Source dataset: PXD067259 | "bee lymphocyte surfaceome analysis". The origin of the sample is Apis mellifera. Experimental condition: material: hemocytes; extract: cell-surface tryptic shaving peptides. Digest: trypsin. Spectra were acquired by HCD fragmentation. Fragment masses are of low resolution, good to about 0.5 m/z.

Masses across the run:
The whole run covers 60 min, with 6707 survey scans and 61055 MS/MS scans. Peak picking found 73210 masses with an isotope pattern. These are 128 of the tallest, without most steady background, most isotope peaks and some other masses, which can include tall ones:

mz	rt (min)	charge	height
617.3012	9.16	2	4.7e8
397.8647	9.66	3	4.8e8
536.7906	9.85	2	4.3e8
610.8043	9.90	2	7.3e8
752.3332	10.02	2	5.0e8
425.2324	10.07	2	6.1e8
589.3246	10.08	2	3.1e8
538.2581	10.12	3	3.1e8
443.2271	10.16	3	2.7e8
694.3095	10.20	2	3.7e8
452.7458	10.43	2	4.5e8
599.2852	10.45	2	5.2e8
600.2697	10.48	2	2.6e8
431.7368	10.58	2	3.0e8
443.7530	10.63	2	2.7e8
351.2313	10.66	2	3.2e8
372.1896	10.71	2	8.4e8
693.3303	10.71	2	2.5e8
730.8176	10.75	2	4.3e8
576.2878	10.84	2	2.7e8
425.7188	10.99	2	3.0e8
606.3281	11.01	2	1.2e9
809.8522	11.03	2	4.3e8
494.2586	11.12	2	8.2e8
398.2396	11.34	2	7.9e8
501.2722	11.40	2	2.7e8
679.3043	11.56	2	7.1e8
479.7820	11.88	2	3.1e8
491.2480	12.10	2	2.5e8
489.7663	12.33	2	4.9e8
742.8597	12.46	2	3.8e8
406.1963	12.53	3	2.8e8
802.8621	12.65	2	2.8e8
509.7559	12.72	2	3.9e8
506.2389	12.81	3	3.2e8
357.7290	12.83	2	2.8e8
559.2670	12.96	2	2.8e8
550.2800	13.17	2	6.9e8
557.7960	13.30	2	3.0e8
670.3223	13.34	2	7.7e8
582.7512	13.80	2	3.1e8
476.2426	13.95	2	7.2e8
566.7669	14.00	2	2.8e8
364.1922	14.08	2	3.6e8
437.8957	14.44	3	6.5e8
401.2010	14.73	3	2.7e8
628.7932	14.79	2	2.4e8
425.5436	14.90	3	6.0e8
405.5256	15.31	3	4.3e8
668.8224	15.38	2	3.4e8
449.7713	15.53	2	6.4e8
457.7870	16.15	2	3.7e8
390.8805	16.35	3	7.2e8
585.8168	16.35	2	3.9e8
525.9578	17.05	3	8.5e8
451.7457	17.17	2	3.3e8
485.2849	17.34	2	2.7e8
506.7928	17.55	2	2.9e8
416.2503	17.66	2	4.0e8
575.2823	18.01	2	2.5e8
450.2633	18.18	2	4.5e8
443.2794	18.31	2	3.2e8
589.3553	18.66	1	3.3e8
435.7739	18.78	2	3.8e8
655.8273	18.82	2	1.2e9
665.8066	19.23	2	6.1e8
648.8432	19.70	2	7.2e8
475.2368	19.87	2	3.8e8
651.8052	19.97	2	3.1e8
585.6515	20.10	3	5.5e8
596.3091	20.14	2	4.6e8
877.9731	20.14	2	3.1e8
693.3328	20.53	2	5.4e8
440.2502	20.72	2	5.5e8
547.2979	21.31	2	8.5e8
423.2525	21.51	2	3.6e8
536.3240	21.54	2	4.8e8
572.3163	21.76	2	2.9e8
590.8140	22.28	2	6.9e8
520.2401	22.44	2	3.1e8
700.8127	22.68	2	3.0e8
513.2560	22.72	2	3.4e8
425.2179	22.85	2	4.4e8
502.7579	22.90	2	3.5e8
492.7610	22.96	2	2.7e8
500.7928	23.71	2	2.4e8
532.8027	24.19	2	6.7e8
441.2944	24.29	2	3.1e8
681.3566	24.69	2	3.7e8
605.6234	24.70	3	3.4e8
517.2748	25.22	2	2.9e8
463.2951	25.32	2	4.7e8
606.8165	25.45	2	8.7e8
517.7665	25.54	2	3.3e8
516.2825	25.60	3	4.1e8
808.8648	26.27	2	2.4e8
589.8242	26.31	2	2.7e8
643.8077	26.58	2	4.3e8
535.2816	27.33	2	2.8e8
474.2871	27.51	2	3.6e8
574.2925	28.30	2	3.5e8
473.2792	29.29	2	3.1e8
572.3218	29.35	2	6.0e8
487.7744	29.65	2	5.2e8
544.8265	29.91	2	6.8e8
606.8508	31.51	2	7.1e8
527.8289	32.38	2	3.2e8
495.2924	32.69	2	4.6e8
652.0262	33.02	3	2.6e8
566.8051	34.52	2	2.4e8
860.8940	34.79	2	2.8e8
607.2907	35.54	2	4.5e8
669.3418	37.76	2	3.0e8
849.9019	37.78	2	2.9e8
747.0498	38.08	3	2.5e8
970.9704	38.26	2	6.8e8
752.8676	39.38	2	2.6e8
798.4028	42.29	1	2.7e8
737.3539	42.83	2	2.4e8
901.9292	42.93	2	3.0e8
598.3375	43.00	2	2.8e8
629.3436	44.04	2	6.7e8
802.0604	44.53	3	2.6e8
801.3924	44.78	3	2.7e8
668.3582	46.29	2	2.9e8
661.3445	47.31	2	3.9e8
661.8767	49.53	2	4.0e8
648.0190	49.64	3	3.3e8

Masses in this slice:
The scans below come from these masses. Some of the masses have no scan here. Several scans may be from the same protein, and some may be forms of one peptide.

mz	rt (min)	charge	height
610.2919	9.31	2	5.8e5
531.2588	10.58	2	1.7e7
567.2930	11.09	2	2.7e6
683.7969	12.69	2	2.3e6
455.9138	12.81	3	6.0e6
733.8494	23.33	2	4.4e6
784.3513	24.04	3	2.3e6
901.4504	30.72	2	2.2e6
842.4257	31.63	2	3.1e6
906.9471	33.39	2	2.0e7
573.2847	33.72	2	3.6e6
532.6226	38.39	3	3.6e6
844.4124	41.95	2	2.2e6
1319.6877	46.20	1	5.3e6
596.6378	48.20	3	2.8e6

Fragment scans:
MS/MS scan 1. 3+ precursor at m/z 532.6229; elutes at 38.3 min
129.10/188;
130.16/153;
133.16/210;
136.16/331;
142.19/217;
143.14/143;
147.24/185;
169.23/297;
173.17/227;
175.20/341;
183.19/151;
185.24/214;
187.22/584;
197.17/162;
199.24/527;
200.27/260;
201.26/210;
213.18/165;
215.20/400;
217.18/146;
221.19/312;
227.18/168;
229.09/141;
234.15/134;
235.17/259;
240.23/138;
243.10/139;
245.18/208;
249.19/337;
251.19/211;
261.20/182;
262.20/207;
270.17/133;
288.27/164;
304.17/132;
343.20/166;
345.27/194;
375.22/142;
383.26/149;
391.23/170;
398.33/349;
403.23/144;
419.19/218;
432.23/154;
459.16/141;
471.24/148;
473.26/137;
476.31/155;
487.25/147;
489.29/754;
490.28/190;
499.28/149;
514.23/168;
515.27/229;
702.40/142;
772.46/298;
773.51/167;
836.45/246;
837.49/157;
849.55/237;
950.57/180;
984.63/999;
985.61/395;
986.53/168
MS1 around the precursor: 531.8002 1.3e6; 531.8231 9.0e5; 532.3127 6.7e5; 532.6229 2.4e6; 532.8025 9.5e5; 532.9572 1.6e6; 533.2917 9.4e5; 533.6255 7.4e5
Best candidate: ITFLHPDLGIGGAER
Estimated probability: 99%
Competing matches: none found
Source protein: Alpha-1,3/1,6-mannosyltransferase ALG2 (551972, A0A7M7TFT2)
Assignments:
984.63	y10
489.29	y5
187.22	a2
215.20	b2
985.61	y10 13C
175.20	y1
772.46	y8
245.18	y5^2
490.28	y5 13C
773.51	y8 13C
197.17	b2-H2O
432.23	y4
471.24	y5-H2O
702.40	b14-H2O^2
375.22	y3
304.17	y2

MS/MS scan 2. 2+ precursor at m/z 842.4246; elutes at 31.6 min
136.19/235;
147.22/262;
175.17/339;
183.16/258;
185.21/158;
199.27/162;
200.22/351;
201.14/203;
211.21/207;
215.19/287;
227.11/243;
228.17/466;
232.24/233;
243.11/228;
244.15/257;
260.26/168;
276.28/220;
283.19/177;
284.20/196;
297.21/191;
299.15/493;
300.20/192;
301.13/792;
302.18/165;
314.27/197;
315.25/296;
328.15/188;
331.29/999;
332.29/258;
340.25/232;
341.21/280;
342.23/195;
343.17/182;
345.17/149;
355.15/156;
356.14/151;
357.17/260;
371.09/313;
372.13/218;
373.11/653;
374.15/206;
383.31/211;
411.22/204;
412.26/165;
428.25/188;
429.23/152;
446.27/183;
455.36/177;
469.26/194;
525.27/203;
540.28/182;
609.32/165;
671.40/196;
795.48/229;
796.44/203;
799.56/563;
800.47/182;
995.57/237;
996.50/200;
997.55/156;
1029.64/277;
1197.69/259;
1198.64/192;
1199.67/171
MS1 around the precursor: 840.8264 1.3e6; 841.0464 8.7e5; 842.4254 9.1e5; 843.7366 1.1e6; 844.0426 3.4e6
Best candidate: LNEANIDDPELEAIK
Estimated probability: 99%
Competing matches: none found
Source protein: Polyadenylate-binding protein 2-B (409558, A0A7M7GVZ7)
Assignments:
331.29	y3
799.56	y7
228.17	b2
200.22	a2
1029.64	y9
147.22	y1
357.17	b3
340.25	b3-NH3
211.21	b2-NH3
411.22	b4-NH3
525.27	b5-NH3
314.27	y3-NH3
428.25	b4
800.47	y7 13C
260.26	y2

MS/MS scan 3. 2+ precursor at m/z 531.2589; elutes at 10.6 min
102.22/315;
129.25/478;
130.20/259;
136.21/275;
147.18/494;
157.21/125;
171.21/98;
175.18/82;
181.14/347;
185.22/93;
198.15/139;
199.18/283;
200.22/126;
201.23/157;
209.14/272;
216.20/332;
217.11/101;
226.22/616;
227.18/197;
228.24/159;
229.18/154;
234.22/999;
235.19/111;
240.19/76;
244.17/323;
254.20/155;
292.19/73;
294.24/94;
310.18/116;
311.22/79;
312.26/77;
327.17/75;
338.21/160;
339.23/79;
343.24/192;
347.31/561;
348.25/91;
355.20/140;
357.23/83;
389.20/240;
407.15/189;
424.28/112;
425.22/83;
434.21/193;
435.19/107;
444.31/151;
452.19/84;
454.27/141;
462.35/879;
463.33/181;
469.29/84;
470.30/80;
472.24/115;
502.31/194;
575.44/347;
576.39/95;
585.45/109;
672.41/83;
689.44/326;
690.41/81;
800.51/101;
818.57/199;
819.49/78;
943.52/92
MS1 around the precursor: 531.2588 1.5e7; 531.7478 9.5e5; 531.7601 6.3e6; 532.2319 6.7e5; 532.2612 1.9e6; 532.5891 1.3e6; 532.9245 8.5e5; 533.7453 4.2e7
Best candidate: NEEINDISK
Estimated probability: 98%
Competing matches: none found
Source protein: Maternal protein tudor (LOC100576747, A0A7M7MY05)
Assignments:
234.22	y2
462.35	y4
226.22	b2-H2O
347.31	y3
147.18	y1
129.25	y1-H2O
216.20	a2
689.44	y6
244.17	b2
818.57	y7
463.33	y4 13C
444.31	y4-H2O
355.20	b3-H2O
576.39	y5
469.29	b4-NH3
672.41	y6-NH3
690.41	y6 13C
819.49	y7 13C

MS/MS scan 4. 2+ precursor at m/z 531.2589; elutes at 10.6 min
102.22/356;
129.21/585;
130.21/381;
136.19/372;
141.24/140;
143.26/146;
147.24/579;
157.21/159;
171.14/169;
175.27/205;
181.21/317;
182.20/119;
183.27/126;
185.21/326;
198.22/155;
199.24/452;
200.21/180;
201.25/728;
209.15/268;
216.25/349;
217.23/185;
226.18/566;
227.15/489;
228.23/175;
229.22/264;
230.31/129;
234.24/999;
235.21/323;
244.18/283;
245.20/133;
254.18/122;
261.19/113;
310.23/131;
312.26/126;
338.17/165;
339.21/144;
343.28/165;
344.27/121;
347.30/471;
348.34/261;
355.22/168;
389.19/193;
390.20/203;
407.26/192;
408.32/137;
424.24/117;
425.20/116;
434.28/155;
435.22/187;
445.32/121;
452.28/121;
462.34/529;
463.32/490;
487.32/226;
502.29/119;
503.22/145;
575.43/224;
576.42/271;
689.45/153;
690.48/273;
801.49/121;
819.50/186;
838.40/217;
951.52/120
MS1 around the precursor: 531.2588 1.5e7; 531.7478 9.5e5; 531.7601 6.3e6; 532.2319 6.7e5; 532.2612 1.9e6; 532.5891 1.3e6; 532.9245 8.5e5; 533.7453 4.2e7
The same precursor as scan 3 and at about the same time. Shared peaks include scan 3's b2, y1, y2, y3, y4, y5 and y6.
Best candidate: NEEINDISK
Estimated probability: 99%
Competing matches: none found
Source protein: Maternal protein tudor (LOC100576747, A0A7M7MY05)
Assignments:
234.24	y2
129.21	y1-H2O
147.24	y1
226.18	b2-H2O
462.34	y4
347.30	y3
216.25	a2
244.18	b2
576.42	y5
355.22	b3-H2O
689.45	y6
801.49	y7-NH3
445.32	y4-NH3

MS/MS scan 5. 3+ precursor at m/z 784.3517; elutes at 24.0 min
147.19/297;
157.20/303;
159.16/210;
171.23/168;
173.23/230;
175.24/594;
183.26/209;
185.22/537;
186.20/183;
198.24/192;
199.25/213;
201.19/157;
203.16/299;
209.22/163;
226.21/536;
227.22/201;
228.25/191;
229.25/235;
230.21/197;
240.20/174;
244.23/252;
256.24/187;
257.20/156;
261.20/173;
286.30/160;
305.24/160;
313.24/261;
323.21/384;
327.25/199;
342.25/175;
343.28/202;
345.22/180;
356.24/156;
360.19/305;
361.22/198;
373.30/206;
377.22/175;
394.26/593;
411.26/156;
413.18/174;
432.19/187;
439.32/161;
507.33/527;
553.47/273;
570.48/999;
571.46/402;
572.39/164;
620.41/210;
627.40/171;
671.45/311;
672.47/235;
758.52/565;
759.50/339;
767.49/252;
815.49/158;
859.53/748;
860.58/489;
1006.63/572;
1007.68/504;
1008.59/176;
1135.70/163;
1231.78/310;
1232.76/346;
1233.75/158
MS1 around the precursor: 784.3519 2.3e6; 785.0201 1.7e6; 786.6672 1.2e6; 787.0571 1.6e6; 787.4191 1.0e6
Best candidate: no reliable match

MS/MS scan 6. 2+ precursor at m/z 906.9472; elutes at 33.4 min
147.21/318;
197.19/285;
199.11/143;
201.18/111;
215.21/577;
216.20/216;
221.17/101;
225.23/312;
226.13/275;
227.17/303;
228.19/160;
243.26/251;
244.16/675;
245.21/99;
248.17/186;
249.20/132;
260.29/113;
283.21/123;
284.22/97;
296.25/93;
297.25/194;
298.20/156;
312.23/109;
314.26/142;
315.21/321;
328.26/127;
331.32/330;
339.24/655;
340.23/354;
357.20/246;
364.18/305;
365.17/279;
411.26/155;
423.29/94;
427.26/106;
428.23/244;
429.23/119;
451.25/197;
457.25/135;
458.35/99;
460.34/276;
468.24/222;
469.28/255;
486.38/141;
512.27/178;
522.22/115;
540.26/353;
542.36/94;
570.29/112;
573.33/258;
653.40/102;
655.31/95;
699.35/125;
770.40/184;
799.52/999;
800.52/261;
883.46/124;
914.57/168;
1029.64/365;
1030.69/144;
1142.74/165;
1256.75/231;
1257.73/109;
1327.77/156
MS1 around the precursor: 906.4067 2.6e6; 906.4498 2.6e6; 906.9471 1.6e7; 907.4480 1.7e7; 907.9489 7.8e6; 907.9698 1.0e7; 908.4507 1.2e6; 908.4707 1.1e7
Against scan 2, this peptide measures about 129.05 Da heavier. Recurring here: scan 2's y1, y2, y3, y7 and y9. Moved by the same mass: that scan's b2 to 357.20 (b3 here), b3 to 486.38 (b4 here).
Best candidate: ELNEANIDDPELEAIK
Estimated probability: 99%
Competing matches: none found
Source protein: Polyadenylate-binding protein 2-B (409558, A0A7M7GVZ7)
Assignments:
799.52	y7
339.24	b3-H2O
215.21	a2
1029.64	y9
540.26	b5-NH3
331.32	y3
147.21	y1
225.23	b2-H2O
460.34	y4
800.52	y7 13C
573.33	y5
469.28	b4-NH3
243.26	b2
357.20	b3
1256.75	y11
468.24	b4-H2O
914.57	y8
1142.74	y10
1327.77	y12
1030.69	y9 13C
314.26	y3-NH3
486.38	b4
260.29	y2
1257.73	y11 13C
653.40	b6-H2O

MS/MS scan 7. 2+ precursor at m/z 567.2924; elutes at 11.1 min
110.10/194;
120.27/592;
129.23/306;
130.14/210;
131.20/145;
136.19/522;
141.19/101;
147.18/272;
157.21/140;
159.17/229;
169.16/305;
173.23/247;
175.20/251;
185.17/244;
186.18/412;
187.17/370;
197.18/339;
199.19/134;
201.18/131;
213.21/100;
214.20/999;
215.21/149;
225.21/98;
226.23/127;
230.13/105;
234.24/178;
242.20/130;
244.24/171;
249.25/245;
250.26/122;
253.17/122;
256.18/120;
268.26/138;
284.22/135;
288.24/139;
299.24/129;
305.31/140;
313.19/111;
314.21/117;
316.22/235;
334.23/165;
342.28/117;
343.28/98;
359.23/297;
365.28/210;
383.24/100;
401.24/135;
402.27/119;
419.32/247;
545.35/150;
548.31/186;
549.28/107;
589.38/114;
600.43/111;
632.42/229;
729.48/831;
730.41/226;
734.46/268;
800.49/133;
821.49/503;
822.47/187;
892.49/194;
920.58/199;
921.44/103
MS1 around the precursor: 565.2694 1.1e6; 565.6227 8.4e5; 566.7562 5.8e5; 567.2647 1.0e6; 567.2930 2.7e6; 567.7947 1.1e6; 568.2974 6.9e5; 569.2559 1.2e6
Best candidate: VNVSSVENASK
Estimated probability: 99%
Competing matches: none found
Source protein: Maternal protein tudor (LOC100576747, A0A7M7MY05)
Assignments:
214.20	b2
821.49	y8
186.18	a2
197.18	b2-NH3
129.23	y1-H2O
147.18	y1
734.46	y7
419.32	y4
920.58	y9
822.47	y8 13C
548.31	y5
234.24	y2
305.31	y3
288.24	y3-NH3
313.19	b3
921.44	y9 13C
383.24	b4-NH3

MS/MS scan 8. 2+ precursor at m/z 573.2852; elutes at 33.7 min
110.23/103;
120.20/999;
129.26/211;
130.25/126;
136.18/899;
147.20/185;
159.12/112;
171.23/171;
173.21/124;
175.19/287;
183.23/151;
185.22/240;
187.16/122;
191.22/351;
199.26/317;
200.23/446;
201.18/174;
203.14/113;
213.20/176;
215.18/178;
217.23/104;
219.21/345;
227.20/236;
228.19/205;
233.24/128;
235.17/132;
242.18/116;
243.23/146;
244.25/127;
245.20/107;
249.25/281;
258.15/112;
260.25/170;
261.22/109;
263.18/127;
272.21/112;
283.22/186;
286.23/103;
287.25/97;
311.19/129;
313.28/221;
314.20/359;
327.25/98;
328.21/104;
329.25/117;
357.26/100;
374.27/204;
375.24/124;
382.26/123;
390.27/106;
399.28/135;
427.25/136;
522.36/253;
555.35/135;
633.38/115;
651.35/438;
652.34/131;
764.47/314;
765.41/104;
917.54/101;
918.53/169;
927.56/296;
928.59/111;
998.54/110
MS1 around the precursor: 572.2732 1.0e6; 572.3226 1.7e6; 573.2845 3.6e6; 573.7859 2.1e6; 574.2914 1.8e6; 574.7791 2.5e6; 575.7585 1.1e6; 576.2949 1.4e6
Best candidate: FAYIEFAER
Estimated probability: 99%
Competing matches: none found
Source protein: Polyadenylate-binding protein 2-B (409558, A0A7M7GVZ7)
Assignments:
136.18	imm(Y)
651.35	y5
191.22	a2
219.21	b2
764.47	y6
927.56	y7
175.19	y1
522.36	y4
652.34	y5 13C
375.24	y3
382.26	b3
633.38	y5-H2O
928.59	y7 13C
998.54	y8
765.41	y6 13C
286.23	y2-H2O
357.26	y3-H2O

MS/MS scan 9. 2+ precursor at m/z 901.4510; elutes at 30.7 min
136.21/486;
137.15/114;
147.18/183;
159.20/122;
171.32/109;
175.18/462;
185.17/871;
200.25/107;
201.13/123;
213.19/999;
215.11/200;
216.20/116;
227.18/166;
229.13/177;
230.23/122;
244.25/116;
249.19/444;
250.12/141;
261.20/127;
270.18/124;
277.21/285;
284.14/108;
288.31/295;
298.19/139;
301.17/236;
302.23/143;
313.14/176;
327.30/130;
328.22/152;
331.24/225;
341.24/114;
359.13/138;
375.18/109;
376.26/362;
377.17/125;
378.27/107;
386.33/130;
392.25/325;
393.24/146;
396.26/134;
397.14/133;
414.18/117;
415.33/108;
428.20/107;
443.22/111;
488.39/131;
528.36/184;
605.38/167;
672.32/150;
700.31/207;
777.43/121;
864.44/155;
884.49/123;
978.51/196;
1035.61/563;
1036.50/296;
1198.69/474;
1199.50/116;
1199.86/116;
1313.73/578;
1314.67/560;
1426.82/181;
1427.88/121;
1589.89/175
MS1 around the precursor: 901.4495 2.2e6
Best candidate: VIYIDYGNSATSTEIR
Estimated probability: 99%
Competing matches: none found
Source protein: Maternal protein tudor (LOC100576747, A0A7M7MY05)
Assignments:
213.19	b2
185.17	a2
1313.73	y12
1035.61	y10
1314.67	y12 13C
136.21	imm(Y)
1198.69	y11
175.18	y1
376.26	b3
1036.50	y10 13C
288.31	y2
978.51	y9
1426.82	y13
1589.89	y14
605.38	y5
864.44	y8
377.17	b3 13C
777.43	y7
1427.88	y13 13C
1199.50	y11 13C

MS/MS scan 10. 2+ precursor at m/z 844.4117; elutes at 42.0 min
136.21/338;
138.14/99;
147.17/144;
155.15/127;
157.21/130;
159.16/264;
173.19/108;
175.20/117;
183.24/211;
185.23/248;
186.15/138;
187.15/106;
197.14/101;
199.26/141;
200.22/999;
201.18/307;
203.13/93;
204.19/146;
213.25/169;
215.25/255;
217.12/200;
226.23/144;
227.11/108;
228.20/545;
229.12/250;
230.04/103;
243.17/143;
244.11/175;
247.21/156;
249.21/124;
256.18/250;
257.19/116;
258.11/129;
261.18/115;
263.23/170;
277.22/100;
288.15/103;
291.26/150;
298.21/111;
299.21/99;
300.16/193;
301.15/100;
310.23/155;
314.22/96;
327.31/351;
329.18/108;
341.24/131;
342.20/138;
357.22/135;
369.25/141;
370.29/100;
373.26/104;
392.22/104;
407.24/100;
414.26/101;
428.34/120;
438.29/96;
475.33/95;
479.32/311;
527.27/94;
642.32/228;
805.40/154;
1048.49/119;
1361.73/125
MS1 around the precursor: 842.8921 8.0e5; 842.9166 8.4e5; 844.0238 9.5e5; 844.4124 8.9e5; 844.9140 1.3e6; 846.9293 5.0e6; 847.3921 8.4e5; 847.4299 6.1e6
Best candidate: NLVEALDQYYSTSGK
Estimated probability: 99%
Competing matches: none found
Source protein: Maternal protein tudor (LOC100576747, A0A7M7MY05)
Assignments:
200.22	a2
228.20	b2
327.31	b3
136.21	imm(Y)
479.32	y5
642.32	y6
310.23	b3-NH3
805.40	y7
291.26	y3
204.19	y2
147.17	y1
1361.73	y12
428.34	a4
1048.49	y9
392.22	y4
438.29	b4-H2O
527.27	b5

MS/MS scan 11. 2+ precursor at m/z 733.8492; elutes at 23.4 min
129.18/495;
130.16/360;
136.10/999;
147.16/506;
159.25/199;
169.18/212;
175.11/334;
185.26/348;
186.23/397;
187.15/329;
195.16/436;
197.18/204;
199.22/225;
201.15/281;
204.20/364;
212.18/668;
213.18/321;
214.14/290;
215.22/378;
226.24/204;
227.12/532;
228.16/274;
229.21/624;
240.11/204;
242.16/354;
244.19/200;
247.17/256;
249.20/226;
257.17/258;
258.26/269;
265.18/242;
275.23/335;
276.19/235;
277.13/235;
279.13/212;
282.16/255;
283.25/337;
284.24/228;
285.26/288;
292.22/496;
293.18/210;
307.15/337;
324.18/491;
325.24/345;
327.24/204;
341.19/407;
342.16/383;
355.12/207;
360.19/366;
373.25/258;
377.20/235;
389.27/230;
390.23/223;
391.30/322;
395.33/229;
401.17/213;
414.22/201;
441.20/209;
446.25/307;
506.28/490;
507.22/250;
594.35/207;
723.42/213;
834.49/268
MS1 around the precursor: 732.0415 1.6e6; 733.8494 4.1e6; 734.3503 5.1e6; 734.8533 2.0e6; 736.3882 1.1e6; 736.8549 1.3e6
Best candidate: NPEYIQEFGNAGK
Estimated probability: 99%
Competing matches: none found
Source protein: Alpha-1,3/1,6-mannosyltransferase ALG2 (551972, A0A7M7TFT2)
Assignments:
136.10	imm(Y)
212.18	b2
147.16	y1
129.18	y1-H2O
324.18	b3-NH3
195.16	b2-NH3
341.19	b3
204.20	y2
275.23	y3
446.25	y5
257.17	y3-H2O
389.27	y4

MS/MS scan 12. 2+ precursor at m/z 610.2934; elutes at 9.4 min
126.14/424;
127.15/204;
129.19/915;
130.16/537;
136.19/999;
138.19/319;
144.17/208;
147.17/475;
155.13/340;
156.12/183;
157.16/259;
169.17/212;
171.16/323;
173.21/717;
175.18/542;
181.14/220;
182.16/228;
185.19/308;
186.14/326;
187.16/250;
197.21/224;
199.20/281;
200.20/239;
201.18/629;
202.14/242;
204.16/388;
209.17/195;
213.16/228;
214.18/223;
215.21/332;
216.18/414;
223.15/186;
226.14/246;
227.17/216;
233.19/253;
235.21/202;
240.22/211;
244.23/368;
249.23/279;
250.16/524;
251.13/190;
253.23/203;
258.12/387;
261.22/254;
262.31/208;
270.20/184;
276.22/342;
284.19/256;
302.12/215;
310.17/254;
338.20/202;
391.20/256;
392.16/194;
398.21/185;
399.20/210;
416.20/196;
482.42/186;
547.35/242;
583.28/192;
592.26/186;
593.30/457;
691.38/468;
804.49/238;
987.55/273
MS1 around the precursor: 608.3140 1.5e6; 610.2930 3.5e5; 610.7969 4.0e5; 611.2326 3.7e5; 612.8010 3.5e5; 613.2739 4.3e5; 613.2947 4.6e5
Best candidate: AETNISNVDEK
Estimated probability: 99%
Competing matches: none found
Source protein: Maternal protein tudor (LOC100576747, A0A7M7MY05)
Assignments:
129.19	y1-H2O
173.21	a2
201.18	b2
147.17	y1
691.38	y6
276.22	y2
284.19	b3-H2O
391.20	y3
804.49	y7
302.12	b3
399.20	b4-NH3
416.20	b4
398.21	b4-H2O

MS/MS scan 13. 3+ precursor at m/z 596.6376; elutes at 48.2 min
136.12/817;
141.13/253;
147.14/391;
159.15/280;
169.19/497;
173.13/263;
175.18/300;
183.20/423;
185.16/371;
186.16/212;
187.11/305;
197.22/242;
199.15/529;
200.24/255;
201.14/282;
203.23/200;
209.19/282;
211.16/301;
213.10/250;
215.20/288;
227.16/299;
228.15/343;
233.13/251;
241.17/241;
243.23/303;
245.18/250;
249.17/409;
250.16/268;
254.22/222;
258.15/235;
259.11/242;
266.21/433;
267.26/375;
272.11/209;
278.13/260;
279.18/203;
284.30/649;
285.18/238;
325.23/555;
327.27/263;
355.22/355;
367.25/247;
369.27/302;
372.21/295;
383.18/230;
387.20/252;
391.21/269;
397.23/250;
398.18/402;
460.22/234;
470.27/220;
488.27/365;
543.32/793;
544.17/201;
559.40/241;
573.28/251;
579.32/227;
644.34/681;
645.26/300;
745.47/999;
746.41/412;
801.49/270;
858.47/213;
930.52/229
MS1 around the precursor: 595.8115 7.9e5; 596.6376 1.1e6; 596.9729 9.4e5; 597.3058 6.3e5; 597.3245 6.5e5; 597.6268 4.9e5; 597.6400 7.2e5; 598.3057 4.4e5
Best candidate: APLNYLEELTTGMAHK
Estimated probability: 99%
Competing matches: none found
Source protein: Alpha-1,3/1,6-mannosyltransferase ALG2 (551972, A0A7M7TFT2)
Assignments:
745.47	y7
136.12	imm(Y)
543.32	y5
644.34	y6
284.30	y2
169.19	b2
266.21	y2-H2O
746.41	y7 13C
147.14	y1
355.22	y3
645.26	y6 13C
801.49	b7
141.13	a2
573.28	y15^3 or b10^2
930.52	b8
254.22	a3
858.47	y8
544.17	y5 13C

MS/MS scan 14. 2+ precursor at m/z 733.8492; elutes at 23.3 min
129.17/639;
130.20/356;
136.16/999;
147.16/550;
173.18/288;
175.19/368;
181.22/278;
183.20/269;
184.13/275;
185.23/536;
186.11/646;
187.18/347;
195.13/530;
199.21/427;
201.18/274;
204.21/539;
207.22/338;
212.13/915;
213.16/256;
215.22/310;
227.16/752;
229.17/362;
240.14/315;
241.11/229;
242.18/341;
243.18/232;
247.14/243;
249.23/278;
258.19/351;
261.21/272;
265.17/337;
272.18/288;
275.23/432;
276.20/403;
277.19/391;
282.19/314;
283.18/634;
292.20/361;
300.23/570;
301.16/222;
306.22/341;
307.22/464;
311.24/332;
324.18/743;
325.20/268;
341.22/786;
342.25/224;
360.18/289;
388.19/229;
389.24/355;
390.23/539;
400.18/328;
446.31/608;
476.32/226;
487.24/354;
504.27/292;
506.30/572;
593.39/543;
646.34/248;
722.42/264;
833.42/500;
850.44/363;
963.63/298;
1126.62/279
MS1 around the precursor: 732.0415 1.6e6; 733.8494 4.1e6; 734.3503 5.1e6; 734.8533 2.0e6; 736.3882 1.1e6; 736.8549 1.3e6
The same precursor as scan 11 and at about the same time. Recurring here: that scan's b2, b3, y1, y2, y3, y4 and y5.
Best candidate: NPEYIQEFGNAGK
Estimated probability: 99%
Competing matches: none found
Source protein: Alpha-1,3/1,6-mannosyltransferase ALG2 (551972, A0A7M7TFT2)
Assignments:
136.16	imm(Y)
212.13	b2
341.22	b3
324.18	b3-NH3
129.17	y1-H2O
446.31	y5
147.16	y1
593.39	y6
204.21	y2
195.13	b2-NH3
275.23	y3
850.44	y8
389.24	y4
487.24	b4-NH3
963.63	y9
504.27	b4
1126.62	y10
184.13	a2
722.42	y7
476.32	a4

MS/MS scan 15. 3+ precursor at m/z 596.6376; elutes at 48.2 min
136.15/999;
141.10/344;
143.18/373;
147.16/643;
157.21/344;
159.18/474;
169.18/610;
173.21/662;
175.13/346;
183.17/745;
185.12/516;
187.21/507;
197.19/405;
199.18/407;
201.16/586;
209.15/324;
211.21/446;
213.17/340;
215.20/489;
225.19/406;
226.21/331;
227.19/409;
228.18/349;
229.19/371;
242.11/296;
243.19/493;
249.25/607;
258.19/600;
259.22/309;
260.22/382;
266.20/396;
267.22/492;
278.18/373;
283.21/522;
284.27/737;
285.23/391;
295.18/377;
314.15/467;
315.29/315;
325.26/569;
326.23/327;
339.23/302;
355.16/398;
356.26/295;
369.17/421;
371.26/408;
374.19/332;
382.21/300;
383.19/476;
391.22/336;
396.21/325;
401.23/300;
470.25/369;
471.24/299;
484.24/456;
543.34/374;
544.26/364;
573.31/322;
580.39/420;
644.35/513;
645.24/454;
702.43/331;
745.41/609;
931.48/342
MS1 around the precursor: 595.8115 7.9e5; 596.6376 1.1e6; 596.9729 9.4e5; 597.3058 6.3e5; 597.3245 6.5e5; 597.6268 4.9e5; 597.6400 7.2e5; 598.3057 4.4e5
The same precursor as scan 13 and at about the same time. Recurring here: scan 13's b2, y1, y2, y3, y5, y6 and y7.
Best candidate: APLNYLEELTTGMAHK
Estimated probability: 99%
Competing matches: none found
Source protein: Alpha-1,3/1,6-mannosyltransferase ALG2 (551972, A0A7M7TFT2)
Assignments:
136.15	imm(Y)
284.27	y2
147.16	y1
169.18	b2
745.41	y7
644.35	y6
355.16	y3
266.20	y2-H2O
543.34	y5
141.10	a2
396.21	b4

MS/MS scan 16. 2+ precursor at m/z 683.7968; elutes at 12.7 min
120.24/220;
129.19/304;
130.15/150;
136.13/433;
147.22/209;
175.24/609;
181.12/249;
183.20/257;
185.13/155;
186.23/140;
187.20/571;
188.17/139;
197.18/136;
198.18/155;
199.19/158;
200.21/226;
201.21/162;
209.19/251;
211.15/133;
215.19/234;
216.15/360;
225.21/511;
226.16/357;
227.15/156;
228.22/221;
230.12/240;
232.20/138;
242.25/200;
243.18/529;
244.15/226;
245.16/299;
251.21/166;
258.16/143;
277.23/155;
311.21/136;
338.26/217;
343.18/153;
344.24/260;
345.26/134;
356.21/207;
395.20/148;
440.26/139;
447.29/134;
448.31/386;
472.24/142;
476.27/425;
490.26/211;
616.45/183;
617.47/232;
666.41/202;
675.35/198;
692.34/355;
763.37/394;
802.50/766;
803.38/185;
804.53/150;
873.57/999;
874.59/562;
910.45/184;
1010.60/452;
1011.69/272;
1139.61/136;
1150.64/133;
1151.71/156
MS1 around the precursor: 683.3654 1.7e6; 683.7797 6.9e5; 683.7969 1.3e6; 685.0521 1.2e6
Best candidate: LNDNFASDEEGR
Estimated probability: 99%
Competing matches: none found
Source protein: Maternal protein tudor (LOC100576747, A0A7M7MY05)
Assignments:
175.24	y1
763.37	y7
692.34	y6
344.24	y3-NH3
215.19	y2-NH3
200.21	a2
228.22	b2
120.24	imm(F)
490.26	y4
910.45	y8
343.18	b3
472.24	y4-H2O
440.26	b4-NH3
232.20	y2
1139.61	y10
211.15	b2-NH3

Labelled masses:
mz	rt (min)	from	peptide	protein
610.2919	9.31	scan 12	AETNISNVDEK	Maternal protein tudor (A0A7M7MY05)
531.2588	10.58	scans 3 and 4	NEEINDISK	Maternal protein tudor (A0A7M7MY05)
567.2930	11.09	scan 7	VNVSSVENASK	Maternal protein tudor (A0A7M7MY05)
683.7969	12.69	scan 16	LNDNFASDEEGR	Maternal protein tudor (A0A7M7MY05)
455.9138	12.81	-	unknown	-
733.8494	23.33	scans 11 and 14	NPEYIQEFGNAGK	Alpha-1,3/1,6-mannosyltransferase ALG2 (A0A7M7TFT2)
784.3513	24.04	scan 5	unknown	-
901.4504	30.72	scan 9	VIYIDYGNSATSTEIR	Maternal protein tudor (A0A7M7MY05)
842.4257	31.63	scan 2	LNEANIDDPELEAIK	Polyadenylate-binding protein 2-B (A0A7M7GVZ7)
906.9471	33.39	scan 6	ELNEANIDDPELEAIK	Polyadenylate-binding protein 2-B (A0A7M7GVZ7)
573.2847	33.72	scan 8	FAYIEFAER	Polyadenylate-binding protein 2-B (A0A7M7GVZ7)
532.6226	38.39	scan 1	ITFLHPDLGIGGAER	Alpha-1,3/1,6-mannosyltransferase ALG2 (A0A7M7TFT2)
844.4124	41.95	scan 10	NLVEALDQYYSTSGK	Maternal protein tudor (A0A7M7MY05)
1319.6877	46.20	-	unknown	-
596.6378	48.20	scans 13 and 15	APLNYLEELTTGMAHK	Alpha-1,3/1,6-mannosyltransferase ALG2 (A0A7M7TFT2)

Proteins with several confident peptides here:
- Scans 1, 11, 13, 14 and 15: 3 peptides of Alpha-1,3/1,6-mannosyltransferase ALG2 (551972, A0A7M7TFT2). These scans cover residues 4-18, 141-156 and 365-377 of its 407 residues.
- Scans 2, 6 and 8: 3 peptides of Polyadenylate-binding protein 2-B (409558, A0A7M7GVZ7). These scans cover residues 36-51 and 143-151 of its 228 residues.
- Scans 3, 4, 7, 9, 10, 12 and 16: 6 peptides of Maternal protein tudor (LOC100576747, A0A7M7MY05). These scans cover residues 864-875, 1332-1342, 1537-1551, 1965-1980, 2248-2256 and 2648-2658 of its 2743 residues.